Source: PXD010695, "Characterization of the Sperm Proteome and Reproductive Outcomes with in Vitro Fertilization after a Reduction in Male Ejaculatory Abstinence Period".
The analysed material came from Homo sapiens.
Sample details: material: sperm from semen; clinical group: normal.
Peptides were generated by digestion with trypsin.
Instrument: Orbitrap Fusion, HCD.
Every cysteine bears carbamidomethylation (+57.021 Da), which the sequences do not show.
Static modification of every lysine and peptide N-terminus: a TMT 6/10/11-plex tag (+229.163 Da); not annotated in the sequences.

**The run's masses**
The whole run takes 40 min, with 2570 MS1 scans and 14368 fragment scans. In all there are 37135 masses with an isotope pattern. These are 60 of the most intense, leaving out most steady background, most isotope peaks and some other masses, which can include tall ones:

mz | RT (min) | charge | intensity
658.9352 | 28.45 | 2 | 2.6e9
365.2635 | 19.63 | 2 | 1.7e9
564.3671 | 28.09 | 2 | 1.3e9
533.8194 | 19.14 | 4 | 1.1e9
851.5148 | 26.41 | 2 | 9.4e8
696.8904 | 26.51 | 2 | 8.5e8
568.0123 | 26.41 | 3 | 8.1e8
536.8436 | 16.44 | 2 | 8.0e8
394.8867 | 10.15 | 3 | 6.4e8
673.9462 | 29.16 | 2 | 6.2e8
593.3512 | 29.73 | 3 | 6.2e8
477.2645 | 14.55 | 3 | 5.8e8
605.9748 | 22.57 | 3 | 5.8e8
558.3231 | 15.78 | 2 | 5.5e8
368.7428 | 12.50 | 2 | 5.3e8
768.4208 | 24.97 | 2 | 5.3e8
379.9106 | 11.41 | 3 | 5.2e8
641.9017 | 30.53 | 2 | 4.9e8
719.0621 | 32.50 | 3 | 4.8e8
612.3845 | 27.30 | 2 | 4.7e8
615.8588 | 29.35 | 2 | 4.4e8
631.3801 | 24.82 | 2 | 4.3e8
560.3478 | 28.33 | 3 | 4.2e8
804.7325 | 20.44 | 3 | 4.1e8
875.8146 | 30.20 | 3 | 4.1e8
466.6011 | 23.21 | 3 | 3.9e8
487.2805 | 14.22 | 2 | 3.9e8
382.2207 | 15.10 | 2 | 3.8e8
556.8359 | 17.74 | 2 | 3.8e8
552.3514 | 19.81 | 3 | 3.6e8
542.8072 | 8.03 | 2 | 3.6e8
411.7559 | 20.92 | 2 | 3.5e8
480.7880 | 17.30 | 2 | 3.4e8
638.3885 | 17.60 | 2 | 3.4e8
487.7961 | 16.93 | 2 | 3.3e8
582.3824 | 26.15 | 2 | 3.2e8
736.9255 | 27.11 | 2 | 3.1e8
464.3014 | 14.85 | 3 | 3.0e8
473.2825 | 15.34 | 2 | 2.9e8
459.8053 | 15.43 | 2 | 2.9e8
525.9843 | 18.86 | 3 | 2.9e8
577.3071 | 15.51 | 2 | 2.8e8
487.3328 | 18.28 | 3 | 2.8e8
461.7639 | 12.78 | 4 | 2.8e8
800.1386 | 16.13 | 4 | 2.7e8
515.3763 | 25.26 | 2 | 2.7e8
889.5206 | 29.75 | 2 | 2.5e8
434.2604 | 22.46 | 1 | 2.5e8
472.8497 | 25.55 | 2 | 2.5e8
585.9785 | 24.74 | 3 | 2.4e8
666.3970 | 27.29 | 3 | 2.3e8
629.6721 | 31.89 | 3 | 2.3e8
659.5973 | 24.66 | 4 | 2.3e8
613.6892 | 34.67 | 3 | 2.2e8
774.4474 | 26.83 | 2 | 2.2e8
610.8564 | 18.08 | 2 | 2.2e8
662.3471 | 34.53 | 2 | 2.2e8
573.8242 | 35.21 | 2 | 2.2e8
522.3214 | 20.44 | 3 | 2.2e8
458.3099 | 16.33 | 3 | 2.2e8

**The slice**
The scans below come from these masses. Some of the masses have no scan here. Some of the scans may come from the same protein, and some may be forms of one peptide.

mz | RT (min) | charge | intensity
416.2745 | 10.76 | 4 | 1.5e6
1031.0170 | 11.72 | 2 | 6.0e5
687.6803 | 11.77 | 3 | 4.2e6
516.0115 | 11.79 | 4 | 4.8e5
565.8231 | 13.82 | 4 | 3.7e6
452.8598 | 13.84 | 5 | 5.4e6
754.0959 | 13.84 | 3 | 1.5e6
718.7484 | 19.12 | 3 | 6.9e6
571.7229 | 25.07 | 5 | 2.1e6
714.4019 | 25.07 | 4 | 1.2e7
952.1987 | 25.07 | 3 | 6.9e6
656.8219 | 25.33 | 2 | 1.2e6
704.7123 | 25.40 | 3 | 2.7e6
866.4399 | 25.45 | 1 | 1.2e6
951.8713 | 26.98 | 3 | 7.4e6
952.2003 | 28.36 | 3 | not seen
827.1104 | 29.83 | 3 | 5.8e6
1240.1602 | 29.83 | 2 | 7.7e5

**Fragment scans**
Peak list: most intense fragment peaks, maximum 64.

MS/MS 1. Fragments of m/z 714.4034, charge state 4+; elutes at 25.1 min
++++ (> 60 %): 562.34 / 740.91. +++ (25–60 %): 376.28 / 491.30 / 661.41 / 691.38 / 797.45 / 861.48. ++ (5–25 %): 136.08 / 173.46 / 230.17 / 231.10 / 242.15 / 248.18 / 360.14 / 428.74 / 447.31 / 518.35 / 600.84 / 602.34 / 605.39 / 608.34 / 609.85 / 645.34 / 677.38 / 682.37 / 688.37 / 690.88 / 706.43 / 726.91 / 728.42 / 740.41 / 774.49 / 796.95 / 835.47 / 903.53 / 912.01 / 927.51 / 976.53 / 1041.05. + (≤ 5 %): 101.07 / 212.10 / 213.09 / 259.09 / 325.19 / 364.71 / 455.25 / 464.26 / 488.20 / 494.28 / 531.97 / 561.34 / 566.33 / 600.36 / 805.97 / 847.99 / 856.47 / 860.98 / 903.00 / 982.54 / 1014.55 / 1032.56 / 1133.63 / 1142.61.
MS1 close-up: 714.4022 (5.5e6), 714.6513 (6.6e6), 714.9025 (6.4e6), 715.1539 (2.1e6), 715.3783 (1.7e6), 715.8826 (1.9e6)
Assignments: y_1 (376.28) | y_2 (491.30) | y_3 (562.34) | y_4 (661.41) | y_5 (774.49) | y_8 (1133.63) | b_7^2 (566.33) | b_8^2 (609.85) | b_9^2 (691.38) | b_10^2 (740.91) | b_11^2 (797.45) | b_12^2 (861.48) | b_13^2 (912.01) | b_14^2 (976.53) | b_15^2 (1041.05) | y_11-18^2 (728.42) | b_8-18^2 (600.84) | b_9-18^2 (682.37) | b_13-18^2 (903.00) | int. TE-18 (213.09) | int. TE (231.10) | int. LQ (242.15) | int. EE (259.09) | int. TEE (360.14) | int. QTEE (488.20) | imm Q (101.07) | imm Y (136.08) | cleaved tag (230.17)
Peptide call: KQGGSQSSYVLQTEELVAN(deam)K
Confidence: 0.99

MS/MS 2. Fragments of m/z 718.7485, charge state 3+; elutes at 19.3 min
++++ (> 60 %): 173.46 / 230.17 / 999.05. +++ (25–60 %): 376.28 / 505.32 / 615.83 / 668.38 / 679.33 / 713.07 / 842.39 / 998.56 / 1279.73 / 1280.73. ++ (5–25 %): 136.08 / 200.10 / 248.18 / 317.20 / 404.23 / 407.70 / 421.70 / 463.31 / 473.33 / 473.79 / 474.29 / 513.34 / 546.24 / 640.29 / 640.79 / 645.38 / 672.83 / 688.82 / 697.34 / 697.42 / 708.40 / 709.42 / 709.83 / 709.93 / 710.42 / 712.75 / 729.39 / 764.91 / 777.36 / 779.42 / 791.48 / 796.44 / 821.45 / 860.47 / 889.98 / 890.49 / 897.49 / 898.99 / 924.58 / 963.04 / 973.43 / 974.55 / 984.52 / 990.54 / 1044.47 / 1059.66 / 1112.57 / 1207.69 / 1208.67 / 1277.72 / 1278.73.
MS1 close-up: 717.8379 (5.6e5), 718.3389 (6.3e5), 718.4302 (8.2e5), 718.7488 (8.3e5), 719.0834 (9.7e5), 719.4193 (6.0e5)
Assignments: y_1 (376.28) | y_2 (513.34) | y_6 (924.58) | b_6^2 (615.83) | b_8^2 (729.39) | b_9^2 (764.91) | b_10^2 (821.45) | b_11^2 (889.98) | p-18^3 (712.75) | p-17^3 (713.07) | imm Y (136.08) | cleaved tag (230.17) | b_11^2+i (890.49)
Peptide call: KSQQYDLNALHK with a sodium ion in place of a proton (+21.982 Da); the site is not settled
Confidence: 0.40
Runners-up: none of these (0.60)

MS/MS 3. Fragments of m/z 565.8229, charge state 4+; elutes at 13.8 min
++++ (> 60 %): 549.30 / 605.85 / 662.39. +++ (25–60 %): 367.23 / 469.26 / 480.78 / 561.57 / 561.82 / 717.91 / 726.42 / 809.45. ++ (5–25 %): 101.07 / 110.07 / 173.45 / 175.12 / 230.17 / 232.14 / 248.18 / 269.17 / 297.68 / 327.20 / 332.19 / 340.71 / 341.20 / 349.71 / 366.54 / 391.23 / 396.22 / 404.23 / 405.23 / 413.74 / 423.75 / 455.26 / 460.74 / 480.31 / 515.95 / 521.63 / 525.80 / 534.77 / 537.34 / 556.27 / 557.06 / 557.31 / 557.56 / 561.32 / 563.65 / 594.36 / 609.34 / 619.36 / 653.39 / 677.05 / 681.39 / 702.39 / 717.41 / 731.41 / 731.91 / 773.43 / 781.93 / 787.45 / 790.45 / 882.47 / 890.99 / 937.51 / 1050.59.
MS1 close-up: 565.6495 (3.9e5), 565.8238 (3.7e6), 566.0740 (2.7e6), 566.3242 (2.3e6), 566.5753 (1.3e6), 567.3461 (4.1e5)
Assignments: y_1 (175.12) | y_2 (232.14) | y_5^2 (423.75) | y_6^2 (480.78) | y_7^2 (549.30) | y_7^3 (366.54) | y_8^2 (605.85) | y_8^3 (404.23) | y_9^2 (662.39) | y_10^2 (726.42) | y_11^2 (790.45) | y_14^2 (890.99) | b_1 (367.23) | b_2 (480.31) | b_3 (537.34) | b_3^2 (269.17) | b_4 (594.36) | b_4^2 (297.68) | b_5 (681.39) | b_5^2 (341.20) | b_6 (809.45) | b_6^2 (405.23) | b_7 (937.51) | b_7^2 (469.26) | b_8 (1050.59) | b_8^2 (525.80) | b_14^3 (677.05) | y_10-18^2 (717.41) | y_10-17^2 (717.91) | y_11-17^2 (781.93) | y_14-17^2 (882.47) | b_5-18^2 (332.19) | b_6-18^2 (396.22) | b_7-17^2 (460.74) | a_5 (653.39) | p-18^4 (561.32) | p-17^4 (561.57) | imm Q (101.07) | imm H (110.07) | cleaved tag (230.17) | p-17^4+i (561.82)
Peptide call: HLGGSQQLLHNKQEGR
Confidence: 0.99

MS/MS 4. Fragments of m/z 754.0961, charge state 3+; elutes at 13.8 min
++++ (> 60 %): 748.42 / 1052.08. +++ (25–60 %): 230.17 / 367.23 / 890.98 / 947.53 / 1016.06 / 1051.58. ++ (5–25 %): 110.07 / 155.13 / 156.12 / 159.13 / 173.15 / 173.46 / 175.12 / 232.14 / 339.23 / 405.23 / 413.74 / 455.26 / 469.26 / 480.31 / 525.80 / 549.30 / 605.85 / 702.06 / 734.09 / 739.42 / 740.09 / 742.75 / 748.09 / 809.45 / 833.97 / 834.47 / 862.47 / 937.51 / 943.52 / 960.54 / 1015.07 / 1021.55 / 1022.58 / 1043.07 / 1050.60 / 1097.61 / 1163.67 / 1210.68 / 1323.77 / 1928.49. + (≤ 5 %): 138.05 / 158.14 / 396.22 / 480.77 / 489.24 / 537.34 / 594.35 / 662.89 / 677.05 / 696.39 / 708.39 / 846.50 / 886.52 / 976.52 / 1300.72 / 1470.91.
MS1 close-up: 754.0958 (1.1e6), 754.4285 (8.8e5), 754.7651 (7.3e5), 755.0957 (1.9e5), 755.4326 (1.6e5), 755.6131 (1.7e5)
The same neutral mass as scan 3, in a different charge state and at about the same time. The peaks in common include that scan's b_8, b_8^2, y_1, y_2, y_6^2, y_7^2, y_8^2 and y_14^2.
Assignments: y_1 (175.12) | y_2 (232.14) | y_4 (489.24) | y_5 (846.50) | y_6 (960.54) | y_6^2 (480.77) | y_7 (1097.61) | y_7^2 (549.30) | y_8 (1210.68) | y_8^2 (605.85) | y_9 (1323.77) | y_12^2 (833.97) | y_13^2 (862.47) | y_14^2 (890.98) | y_15^2 (947.53) | b_1 (367.23) | b_2 (480.31) | b_3 (537.34) | b_4 (594.35) | b_6 (809.45) | b_6^2 (405.23) | b_7 (937.51) | b_7^2 (469.26) | b_8 (1050.60) | b_8^2 (525.80) | b_9 (1163.67) | b_12^2 (886.52) | b_14^2 (1015.07) | y_6-17 (943.52) | b_6-18^2 (396.22) | a_1 (339.23) | p-18^3 (748.09) | p-17^3 (748.42) | imm H (110.07) | cleaved tag (230.17) | y_12^2+i (834.47)
Peptide call: HLGGSQQLLHNKQEGR
Confidence: 0.99

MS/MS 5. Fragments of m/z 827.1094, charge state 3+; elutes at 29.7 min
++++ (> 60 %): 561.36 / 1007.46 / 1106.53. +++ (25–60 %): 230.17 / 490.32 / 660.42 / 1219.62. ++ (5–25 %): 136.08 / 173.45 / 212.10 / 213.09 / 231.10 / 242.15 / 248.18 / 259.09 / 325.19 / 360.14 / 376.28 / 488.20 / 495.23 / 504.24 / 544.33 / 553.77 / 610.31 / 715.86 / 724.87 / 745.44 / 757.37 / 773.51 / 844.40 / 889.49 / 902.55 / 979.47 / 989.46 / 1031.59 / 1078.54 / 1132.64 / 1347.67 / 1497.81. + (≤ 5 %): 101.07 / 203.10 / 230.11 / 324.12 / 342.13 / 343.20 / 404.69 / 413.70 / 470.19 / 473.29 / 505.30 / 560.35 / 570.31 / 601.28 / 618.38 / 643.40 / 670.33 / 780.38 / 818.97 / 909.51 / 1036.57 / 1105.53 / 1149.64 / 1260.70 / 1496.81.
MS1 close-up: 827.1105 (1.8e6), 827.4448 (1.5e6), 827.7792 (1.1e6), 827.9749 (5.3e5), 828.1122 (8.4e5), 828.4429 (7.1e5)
Assignments: y_1 (376.28) | y_2 (490.32) | y_3 (561.36) | y_4 (660.42) | y_5 (773.51) | y_6 (902.55) | y_7 (1031.59) | y_8 (1132.64) | y_9 (1260.70) | b_5 (670.33) | b_6 (757.37) | b_7 (844.40) | b_8 (1007.46) | b_9 (1106.53) | b_10 (1219.62) | b_11 (1347.67) | y_2-17 (473.29) | y_3-17 (544.33) | y_4-17 (643.40) | b_8-18 (989.46) | a_8 (979.47) | a_9 (1078.54) | int. TE-28 (203.10) | int. QT-18 (212.10) | int. TE-18 (213.09) | int. QT (230.11) | int. TE (231.10) | int. LQ (242.15) | int. EE (259.09) | int. LQT-18 (325.19) | int. TEE-18 (342.13) | int. LQT (343.20) | int. TEE (360.14) | int. QTEE (488.20) | imm Q (101.07) | imm Y (136.08) | cleaved tag (230.17)
Peptide call: Q(-nh3)GGSQSSYVLQTEELVANK
Confidence: 0.35
Runners-up: QGGSQ(-nh3)SSYVLQTEELVANK (0.35); none of these (0.30)
Positional isomers that this scan does not fully resolve.

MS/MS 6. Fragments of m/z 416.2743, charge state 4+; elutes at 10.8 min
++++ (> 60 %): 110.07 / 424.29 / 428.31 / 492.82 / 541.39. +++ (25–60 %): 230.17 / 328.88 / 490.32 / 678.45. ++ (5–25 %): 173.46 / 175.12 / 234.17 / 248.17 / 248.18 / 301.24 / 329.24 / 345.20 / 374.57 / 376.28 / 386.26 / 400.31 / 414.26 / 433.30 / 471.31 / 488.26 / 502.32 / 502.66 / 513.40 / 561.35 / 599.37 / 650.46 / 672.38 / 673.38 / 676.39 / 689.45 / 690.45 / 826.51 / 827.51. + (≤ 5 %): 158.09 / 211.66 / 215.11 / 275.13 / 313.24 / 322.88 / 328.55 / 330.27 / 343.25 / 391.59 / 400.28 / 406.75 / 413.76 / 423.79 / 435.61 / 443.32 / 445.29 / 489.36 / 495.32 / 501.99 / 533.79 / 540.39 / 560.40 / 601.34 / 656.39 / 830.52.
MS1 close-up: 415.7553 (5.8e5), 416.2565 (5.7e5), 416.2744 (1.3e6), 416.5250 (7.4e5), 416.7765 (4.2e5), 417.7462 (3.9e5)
Assignments: y_1 (376.28) | y_2 (433.30) | y_3 (490.32) | y_4^2 (424.29) | y_5^2 (492.82) | y_5^3 (328.88) | y_6^2 (561.35) | y_6^3 (374.57) | y_8^3 (445.29) | b_1 (329.24) | b_2 (428.31) | b_3 (541.39) | b_4 (678.45) | b_6^3 (391.59) | a_1 (301.24) | a_2 (400.31) | a_3 (513.40) | a_4 (650.46) | int. HH (275.13) | int. HK (495.32) | imm H (110.07) | cleaved tag (230.17)
Peptide call: VVIHHKGGK
Confidence: 0.99

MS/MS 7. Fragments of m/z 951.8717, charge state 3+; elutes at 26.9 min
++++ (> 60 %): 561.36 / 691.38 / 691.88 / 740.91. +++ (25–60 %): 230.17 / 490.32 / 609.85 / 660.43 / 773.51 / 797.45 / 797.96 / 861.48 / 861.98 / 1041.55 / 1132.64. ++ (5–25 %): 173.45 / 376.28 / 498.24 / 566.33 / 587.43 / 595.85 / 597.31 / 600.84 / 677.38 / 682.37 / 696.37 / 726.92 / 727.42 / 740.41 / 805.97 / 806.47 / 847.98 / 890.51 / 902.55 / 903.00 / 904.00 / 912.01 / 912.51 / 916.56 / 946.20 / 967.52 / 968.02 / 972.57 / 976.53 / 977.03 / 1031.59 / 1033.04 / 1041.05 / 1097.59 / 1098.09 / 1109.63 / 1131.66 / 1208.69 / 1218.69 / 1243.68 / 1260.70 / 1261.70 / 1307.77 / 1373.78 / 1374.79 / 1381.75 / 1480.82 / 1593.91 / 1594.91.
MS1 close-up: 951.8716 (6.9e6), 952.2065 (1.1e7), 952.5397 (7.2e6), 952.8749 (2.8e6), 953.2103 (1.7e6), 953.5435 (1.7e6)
Relative to scan 1, this peptide measures about 0.99 Da lighter. The peaks in common include scan 1's b_9^2, b_10^2, b_11^2, b_12^2, b_13^2, b_14^2, b_15^2 and y_1. Shifted by that mass: that scan's y_2 to 490.32, y_3 to 561.36, y_4 to 660.43, y_5 to 773.51, y_8 to 1132.64.
Assignments: y_1 (376.28) | y_2 (490.32) | y_3 (561.36) | y_4 (660.43) | y_5 (773.51) | y_6 (902.55) | y_7 (1031.59) | y_8 (1132.64) | y_9 (1260.70) | y_10 (1373.78) | y_13^2 (861.98) | y_17^2 (1041.55) | b_1 (587.43) | b_5 (916.56) | b_7 (1131.66) | b_7^2 (566.33) | b_8 (1218.69) | b_8^2 (609.85) | b_9 (1381.75) | b_9^2 (691.38) | b_10 (1480.82) | b_10^2 (740.91) | b_11 (1593.91) | b_11^2 (797.45) | b_12^2 (861.48) | b_13^2 (912.01) | b_14^2 (976.53) | b_15^2 (1041.05) | b_16^2 (1097.59) | y_9-17 (1243.68) | y_17-17^2 (1033.04) | b_8-18^2 (600.84) | b_9-18^2 (682.37) | b_13-18^2 (903.00) | b_14-18^2 (967.52) | b_14-17^2 (968.02) | p-17^3 (946.20) | cleaved tag (230.17) | b_9^2+i (691.88) | b_11^2+i (797.96) | b_13^2+i (912.51) | b_14^2+i (977.03) | y_9+i (1261.70) | y_10+i (1374.79) | b_11+i (1594.91)
Peptide call: KQGGSQSSYVLQTEELVANK
Confidence: 0.99

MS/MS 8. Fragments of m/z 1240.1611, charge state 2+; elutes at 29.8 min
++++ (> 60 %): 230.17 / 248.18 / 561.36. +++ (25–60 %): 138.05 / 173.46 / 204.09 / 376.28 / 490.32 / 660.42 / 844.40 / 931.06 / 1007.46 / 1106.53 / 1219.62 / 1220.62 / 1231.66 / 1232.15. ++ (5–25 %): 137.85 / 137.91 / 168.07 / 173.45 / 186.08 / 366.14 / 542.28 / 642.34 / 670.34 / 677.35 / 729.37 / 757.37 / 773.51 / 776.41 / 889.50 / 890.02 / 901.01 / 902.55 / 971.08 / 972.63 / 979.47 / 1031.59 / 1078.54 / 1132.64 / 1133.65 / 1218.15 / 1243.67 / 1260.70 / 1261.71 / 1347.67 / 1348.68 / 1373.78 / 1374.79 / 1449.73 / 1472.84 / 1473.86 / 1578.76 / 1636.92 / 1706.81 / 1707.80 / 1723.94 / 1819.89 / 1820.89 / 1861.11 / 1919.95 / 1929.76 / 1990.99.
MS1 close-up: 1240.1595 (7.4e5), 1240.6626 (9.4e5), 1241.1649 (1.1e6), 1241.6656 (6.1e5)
Relative to scan 7, the neutral mass is about 374.29 Da lighter. Recurring here: that scan's y_3, y_4, y_5, y_6, y_7, y_8, y_9 and y_10. Shifted by that mass: scan 7's b_5 to 542.28 (b_4 here), b_7 to 757.37 (b_6 here), b_8 to 844.40 (b_7 here), b_9 to 1007.46 (b_8 here), b_10 to 1106.53 (b_9 here).
Assignments: y_1 (376.28) | y_2 (490.32) | y_3 (561.36) | y_4 (660.42) | y_5 (773.51) | y_6 (902.55) | y_7 (1031.59) | y_8 (1132.64) | y_9 (1260.70) | y_10 (1373.78) | y_11 (1472.84) | b_4 (542.28) | b_5 (670.34) | b_6 (757.37) | b_7 (844.40) | b_8 (1007.46) | b_9 (1106.53) | b_10 (1219.62) | b_11 (1347.67) | b_14 (1706.81) | b_15 (1819.89) | y_9-17 (1243.67) | a_5 (642.34) | a_6 (729.37) | a_8 (979.47) | a_9 (1078.54) | p-17^2 (1231.66) | cleaved tag (230.17) | y_8+i (1133.65) | b_10+i (1220.62) | p-17^2+i (1232.15) | y_9+i (1261.71) | b_11+i (1348.68) | y_10+i (1374.79) | b_15+i (1820.89)
Peptide call: Q(-nh3)GGSQSSYVLQTEELVANK
Confidence: 0.55
Runners-up: QGGSQ(-nh3)SSYVLQTEELVANK (0.15); none of these (0.30)
Positional isomers that this scan does not fully resolve.

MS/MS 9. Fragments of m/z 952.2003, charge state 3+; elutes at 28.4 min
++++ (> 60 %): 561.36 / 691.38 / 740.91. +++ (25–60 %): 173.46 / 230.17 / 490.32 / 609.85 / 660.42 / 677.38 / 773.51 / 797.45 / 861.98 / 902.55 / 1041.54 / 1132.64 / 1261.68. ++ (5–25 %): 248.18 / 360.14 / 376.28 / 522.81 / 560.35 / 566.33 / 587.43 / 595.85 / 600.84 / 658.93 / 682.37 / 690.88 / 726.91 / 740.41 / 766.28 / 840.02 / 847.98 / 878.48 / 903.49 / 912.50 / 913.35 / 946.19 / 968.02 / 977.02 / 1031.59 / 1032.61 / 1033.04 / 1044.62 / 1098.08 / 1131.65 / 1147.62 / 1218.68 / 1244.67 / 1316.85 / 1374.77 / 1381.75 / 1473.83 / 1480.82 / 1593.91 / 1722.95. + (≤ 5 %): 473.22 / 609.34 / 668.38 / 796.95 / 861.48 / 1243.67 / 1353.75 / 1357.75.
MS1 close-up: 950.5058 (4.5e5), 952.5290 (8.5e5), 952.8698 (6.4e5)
The same neutral mass as scan 1, at another charge, but 3 min later. A modification may sit on another residue here, which would move the fragments between the two sites. Shared peaks include that scan's b_7^2, b_8^2, b_9^2, b_10^2, b_11^2 and y_1.
Assignments: y_1 (376.28) | y_2 (490.32) | y_3 (561.36) | y_4 (660.42) | y_5 (773.51) | y_6 (902.55) | y_7 (1031.59) | y_8 (1132.64) | y_9 (1261.68) | y_10 (1374.77) | y_11 (1473.83) | b_1 (587.43) | b_6 (1044.62) | b_6^2 (522.81) | b_7 (1131.65) | b_7^2 (566.33) | b_8 (1218.68) | b_8^2 (609.85) | b_9 (1381.75) | b_9^2 (691.38) | b_10 (1480.82) | b_10^2 (740.91) | b_11 (1593.91) | b_11^2 (797.45) | b_12 (1722.95) | b_12^2 (861.98) | b_13^2 (912.50) | b_14^2 (977.02) | b_15^2 (1041.54) | b_16^2 (1098.08) | b_17^2 (1147.62) | y_9-18 (1243.67) | y_10-17 (1357.75) | b_8-18^2 (600.84) | b_9-18^2 (682.37) | b_13-18^2 (903.49) | b_14-18^2 (968.02) | b_15-17^2 (1033.04) | a_9 (1353.75) | p-18^3 (946.19) | int. Q(deam)TE (360.14) | int. LQ(deam)TE (473.22) | cleaved tag (230.17) | y_9-18+i (1244.67)
Peptide call: KQGGSQSSYVLQ(deam)TEELVANK
Confidence: 0.99

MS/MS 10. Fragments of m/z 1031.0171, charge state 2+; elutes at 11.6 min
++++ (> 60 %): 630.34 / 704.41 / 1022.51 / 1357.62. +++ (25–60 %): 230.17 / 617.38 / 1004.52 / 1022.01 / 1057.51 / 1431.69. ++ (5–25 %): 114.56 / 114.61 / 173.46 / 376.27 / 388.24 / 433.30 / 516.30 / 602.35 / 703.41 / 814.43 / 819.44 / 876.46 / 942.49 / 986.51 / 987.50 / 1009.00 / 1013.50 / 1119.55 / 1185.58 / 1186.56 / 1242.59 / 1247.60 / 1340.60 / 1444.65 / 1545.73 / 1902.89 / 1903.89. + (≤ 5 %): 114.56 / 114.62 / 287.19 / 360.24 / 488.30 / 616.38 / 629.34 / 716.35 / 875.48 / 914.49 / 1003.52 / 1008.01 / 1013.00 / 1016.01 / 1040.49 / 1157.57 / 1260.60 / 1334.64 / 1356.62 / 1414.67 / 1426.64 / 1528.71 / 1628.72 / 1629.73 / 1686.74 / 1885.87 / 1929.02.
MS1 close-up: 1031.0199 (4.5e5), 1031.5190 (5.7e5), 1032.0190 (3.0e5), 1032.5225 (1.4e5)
Assignments: y_1 (376.27) | y_2 (433.30) | y_4 (617.38) | y_5 (704.41) | y_6 (819.44) | y_7 (876.46) | y_8 (1004.52) | y_9 (1119.55) | y_10 (1247.60) | y_11 (1334.64) | y_12 (1431.69) | y_12^2 (716.35) | y_13 (1545.73) | b_1 (287.19) | b_2 (388.24) | b_3 (516.30) | b_4 (630.34) | b_6 (814.43) | b_7 (942.49) | b_8 (1057.51) | b_9 (1185.58) | b_10 (1242.59) | b_11 (1357.62) | b_12 (1444.65) | b_14 (1628.72) | y_8-18 (986.51) | y_8-17 (987.50) | y_12-17 (1414.67) | y_13-17 (1528.71) | b_8-17 (1040.49) | b_11-17 (1340.60) | b_12-18 (1426.64) | a_2 (360.24) | a_3 (488.30) | a_4 (602.35) | a_7 (914.49) | a_9 (1157.57) | p-18^2 (1022.01) | p-17^2 (1022.51) | cleaved tag (230.17) | b_14+i (1629.73)
Peptide call: GTQNPSQDQGN(deam)SPSGK
Confidence: 0.99

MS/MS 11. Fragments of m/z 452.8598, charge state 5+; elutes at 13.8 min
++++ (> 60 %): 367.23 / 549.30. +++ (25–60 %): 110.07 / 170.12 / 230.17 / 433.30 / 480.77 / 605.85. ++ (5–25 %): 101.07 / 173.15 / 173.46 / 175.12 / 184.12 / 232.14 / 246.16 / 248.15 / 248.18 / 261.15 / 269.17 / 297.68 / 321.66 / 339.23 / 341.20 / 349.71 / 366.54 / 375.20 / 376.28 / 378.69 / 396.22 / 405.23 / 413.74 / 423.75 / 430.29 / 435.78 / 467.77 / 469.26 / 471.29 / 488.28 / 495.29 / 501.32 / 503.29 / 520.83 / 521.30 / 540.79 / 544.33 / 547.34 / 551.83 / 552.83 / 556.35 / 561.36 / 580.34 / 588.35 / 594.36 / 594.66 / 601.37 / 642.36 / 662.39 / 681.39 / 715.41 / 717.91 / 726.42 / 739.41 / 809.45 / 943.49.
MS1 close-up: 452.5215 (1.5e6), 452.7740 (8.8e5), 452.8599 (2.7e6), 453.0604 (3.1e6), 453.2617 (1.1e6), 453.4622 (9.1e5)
Same neutral mass as scan 3, at another charge and at about the same time. The peaks in common include that scan's y_2, y_5^2, y_6^2, y_7^2, y_7^3, y_8^2, y_9^2 and y_10^2.
Assignments: y_1 (175.12) | y_2 (232.14) | y_5^2 (423.75) | y_6^2 (480.77) | y_7^2 (549.30) | y_7^3 (366.54) | y_8^2 (605.85) | y_9^2 (662.39) | y_10^2 (726.42) | b_1 (367.23) | b_1^2 (184.12) | b_3^2 (269.17) | b_4 (594.36) | b_4^2 (297.68) | b_5 (681.39) | b_5^2 (341.20) | b_6 (809.45) | b_6^2 (405.23) | b_7^2 (469.26) | y_7-17^2 (540.79) | y_10-17^2 (717.91) | b_6-18^2 (396.22) | b_10-17^2 (642.36) | a_1 (339.23) | imm Q (101.07) | imm H (110.07) | cleaved tag (230.17)
Peptide call: HLGGSQQLLHNKQEGR
Confidence: 0.99

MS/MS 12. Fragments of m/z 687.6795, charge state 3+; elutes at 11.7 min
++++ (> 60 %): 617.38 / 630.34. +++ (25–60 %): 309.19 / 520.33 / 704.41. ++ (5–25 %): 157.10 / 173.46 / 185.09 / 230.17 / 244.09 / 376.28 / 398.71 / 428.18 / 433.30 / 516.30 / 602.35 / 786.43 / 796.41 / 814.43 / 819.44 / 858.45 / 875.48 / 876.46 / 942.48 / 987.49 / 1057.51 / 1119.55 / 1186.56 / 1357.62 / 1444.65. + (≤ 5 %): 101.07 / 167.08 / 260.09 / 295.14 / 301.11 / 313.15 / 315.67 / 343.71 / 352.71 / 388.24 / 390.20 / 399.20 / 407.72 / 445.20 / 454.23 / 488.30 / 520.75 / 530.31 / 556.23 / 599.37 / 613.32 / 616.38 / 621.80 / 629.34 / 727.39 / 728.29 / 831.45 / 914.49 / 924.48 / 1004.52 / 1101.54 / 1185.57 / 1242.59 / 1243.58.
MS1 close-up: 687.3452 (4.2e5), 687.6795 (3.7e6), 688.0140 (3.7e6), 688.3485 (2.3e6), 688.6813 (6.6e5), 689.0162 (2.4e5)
Same neutral mass as scan 10, in a different charge state and at about the same time. Recurring here: that scan's y_1, y_2, y_4, y_5, y_6, y_7, y_8 and y_9.
Assignments: y_1 (376.28) | y_2 (433.30) | y_3 (520.33) | y_4 (617.38) | y_4^2 (309.19) | y_5 (704.41) | y_5^2 (352.71) | y_6 (819.44) | y_7 (876.46) | y_8 (1004.52) | y_9 (1119.55) | b_2 (388.24) | b_3 (516.30) | b_4 (630.34) | b_5 (727.39) | b_6 (814.43) | b_7 (942.48) | b_8 (1057.51) | b_9 (1185.57) | b_10 (1242.59) | b_11 (1357.62) | b_12 (1444.65) | y_4-18 (599.37) | y_5-18^2 (343.71) | y_7-18 (858.45) | y_8-17 (987.49) | y_9-18 (1101.54) | b_4-17 (613.32) | b_6-18 (796.41) | b_7-18 (924.48) | a_3 (488.30) | a_4 (602.35) | a_6 (786.43) | a_7 (914.49) | int. PS-28 (157.10) | int. PS-18 (167.08) | int. PS (185.09) | int. QD (244.09) | int. GN(deam)S (260.09) | int. PSQ-18 (295.14) | int. DQG (301.11) | int. PSQ (313.15) | int. PSQD (428.18) | int. PSQDQ (556.23) | imm Q (101.07) | cleaved tag (230.17) | b_9+i (1186.56)
Peptide call: GTQNPSQDQGN(deam)SPSGK
Confidence: 0.99

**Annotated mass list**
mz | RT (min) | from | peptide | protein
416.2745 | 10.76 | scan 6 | VVIHHKGGK | SEMG1
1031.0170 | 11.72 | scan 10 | GTQNPSQDQGN(deam)SPSGK | SEMG1 (or a close relative)
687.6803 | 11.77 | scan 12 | GTQNPSQDQGN(deam)SPSGK | SEMG1 (or a close relative)
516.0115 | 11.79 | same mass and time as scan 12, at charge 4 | GTQNPSQDQGN(deam)SPSGK | SEMG1 (or a close relative)
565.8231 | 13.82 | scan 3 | HLGGSQQLLHNKQEGR | SEMG1
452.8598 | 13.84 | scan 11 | HLGGSQQLLHNKQEGR | SEMG1
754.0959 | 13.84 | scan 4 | HLGGSQQLLHNKQEGR | SEMG1
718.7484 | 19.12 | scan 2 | KSQQYDLNALHK + a sodium ion in place of a proton (+21.982 Da) (site open) (only a guess) | SEMG1 (or a close relative), if the peptide is right
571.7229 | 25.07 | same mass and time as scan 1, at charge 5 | KQGGSQSSYVLQTEELVAN(deam)K | SEMG1
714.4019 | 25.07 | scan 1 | KQGGSQSSYVLQTEELVAN(deam)K | SEMG1
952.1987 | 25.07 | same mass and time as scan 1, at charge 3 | KQGGSQSSYVLQTEELVAN(deam)K | SEMG1
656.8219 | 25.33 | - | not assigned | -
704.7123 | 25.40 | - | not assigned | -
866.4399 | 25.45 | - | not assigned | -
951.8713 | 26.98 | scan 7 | KQGGSQSSYVLQTEELVANK | SEMG1
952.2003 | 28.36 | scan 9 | KQGGSQSSYVLQ(deam)TEELVANK | SEMG1
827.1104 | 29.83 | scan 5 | Q(-nh3)GGSQSSYVLQTEELVANK (only a guess) | SEMG1, if the peptide is right
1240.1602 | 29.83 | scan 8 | Q(-nh3)GGSQSSYVLQTEELVANK (uncertain) | SEMG1, if the peptide is right

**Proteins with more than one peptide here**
- Scans 1, 3, 4, 6, 7, 9, 10, 11 and 12: 4 peptides of Semenogelin-1 (SEMG1, P04279). These scans cover residues 99-114, 126-134, 138-153 and 186-205 of its 462 residues. 1 of the peptides could also come from a close relative. Scans 2, 5 and 8 may belong here too.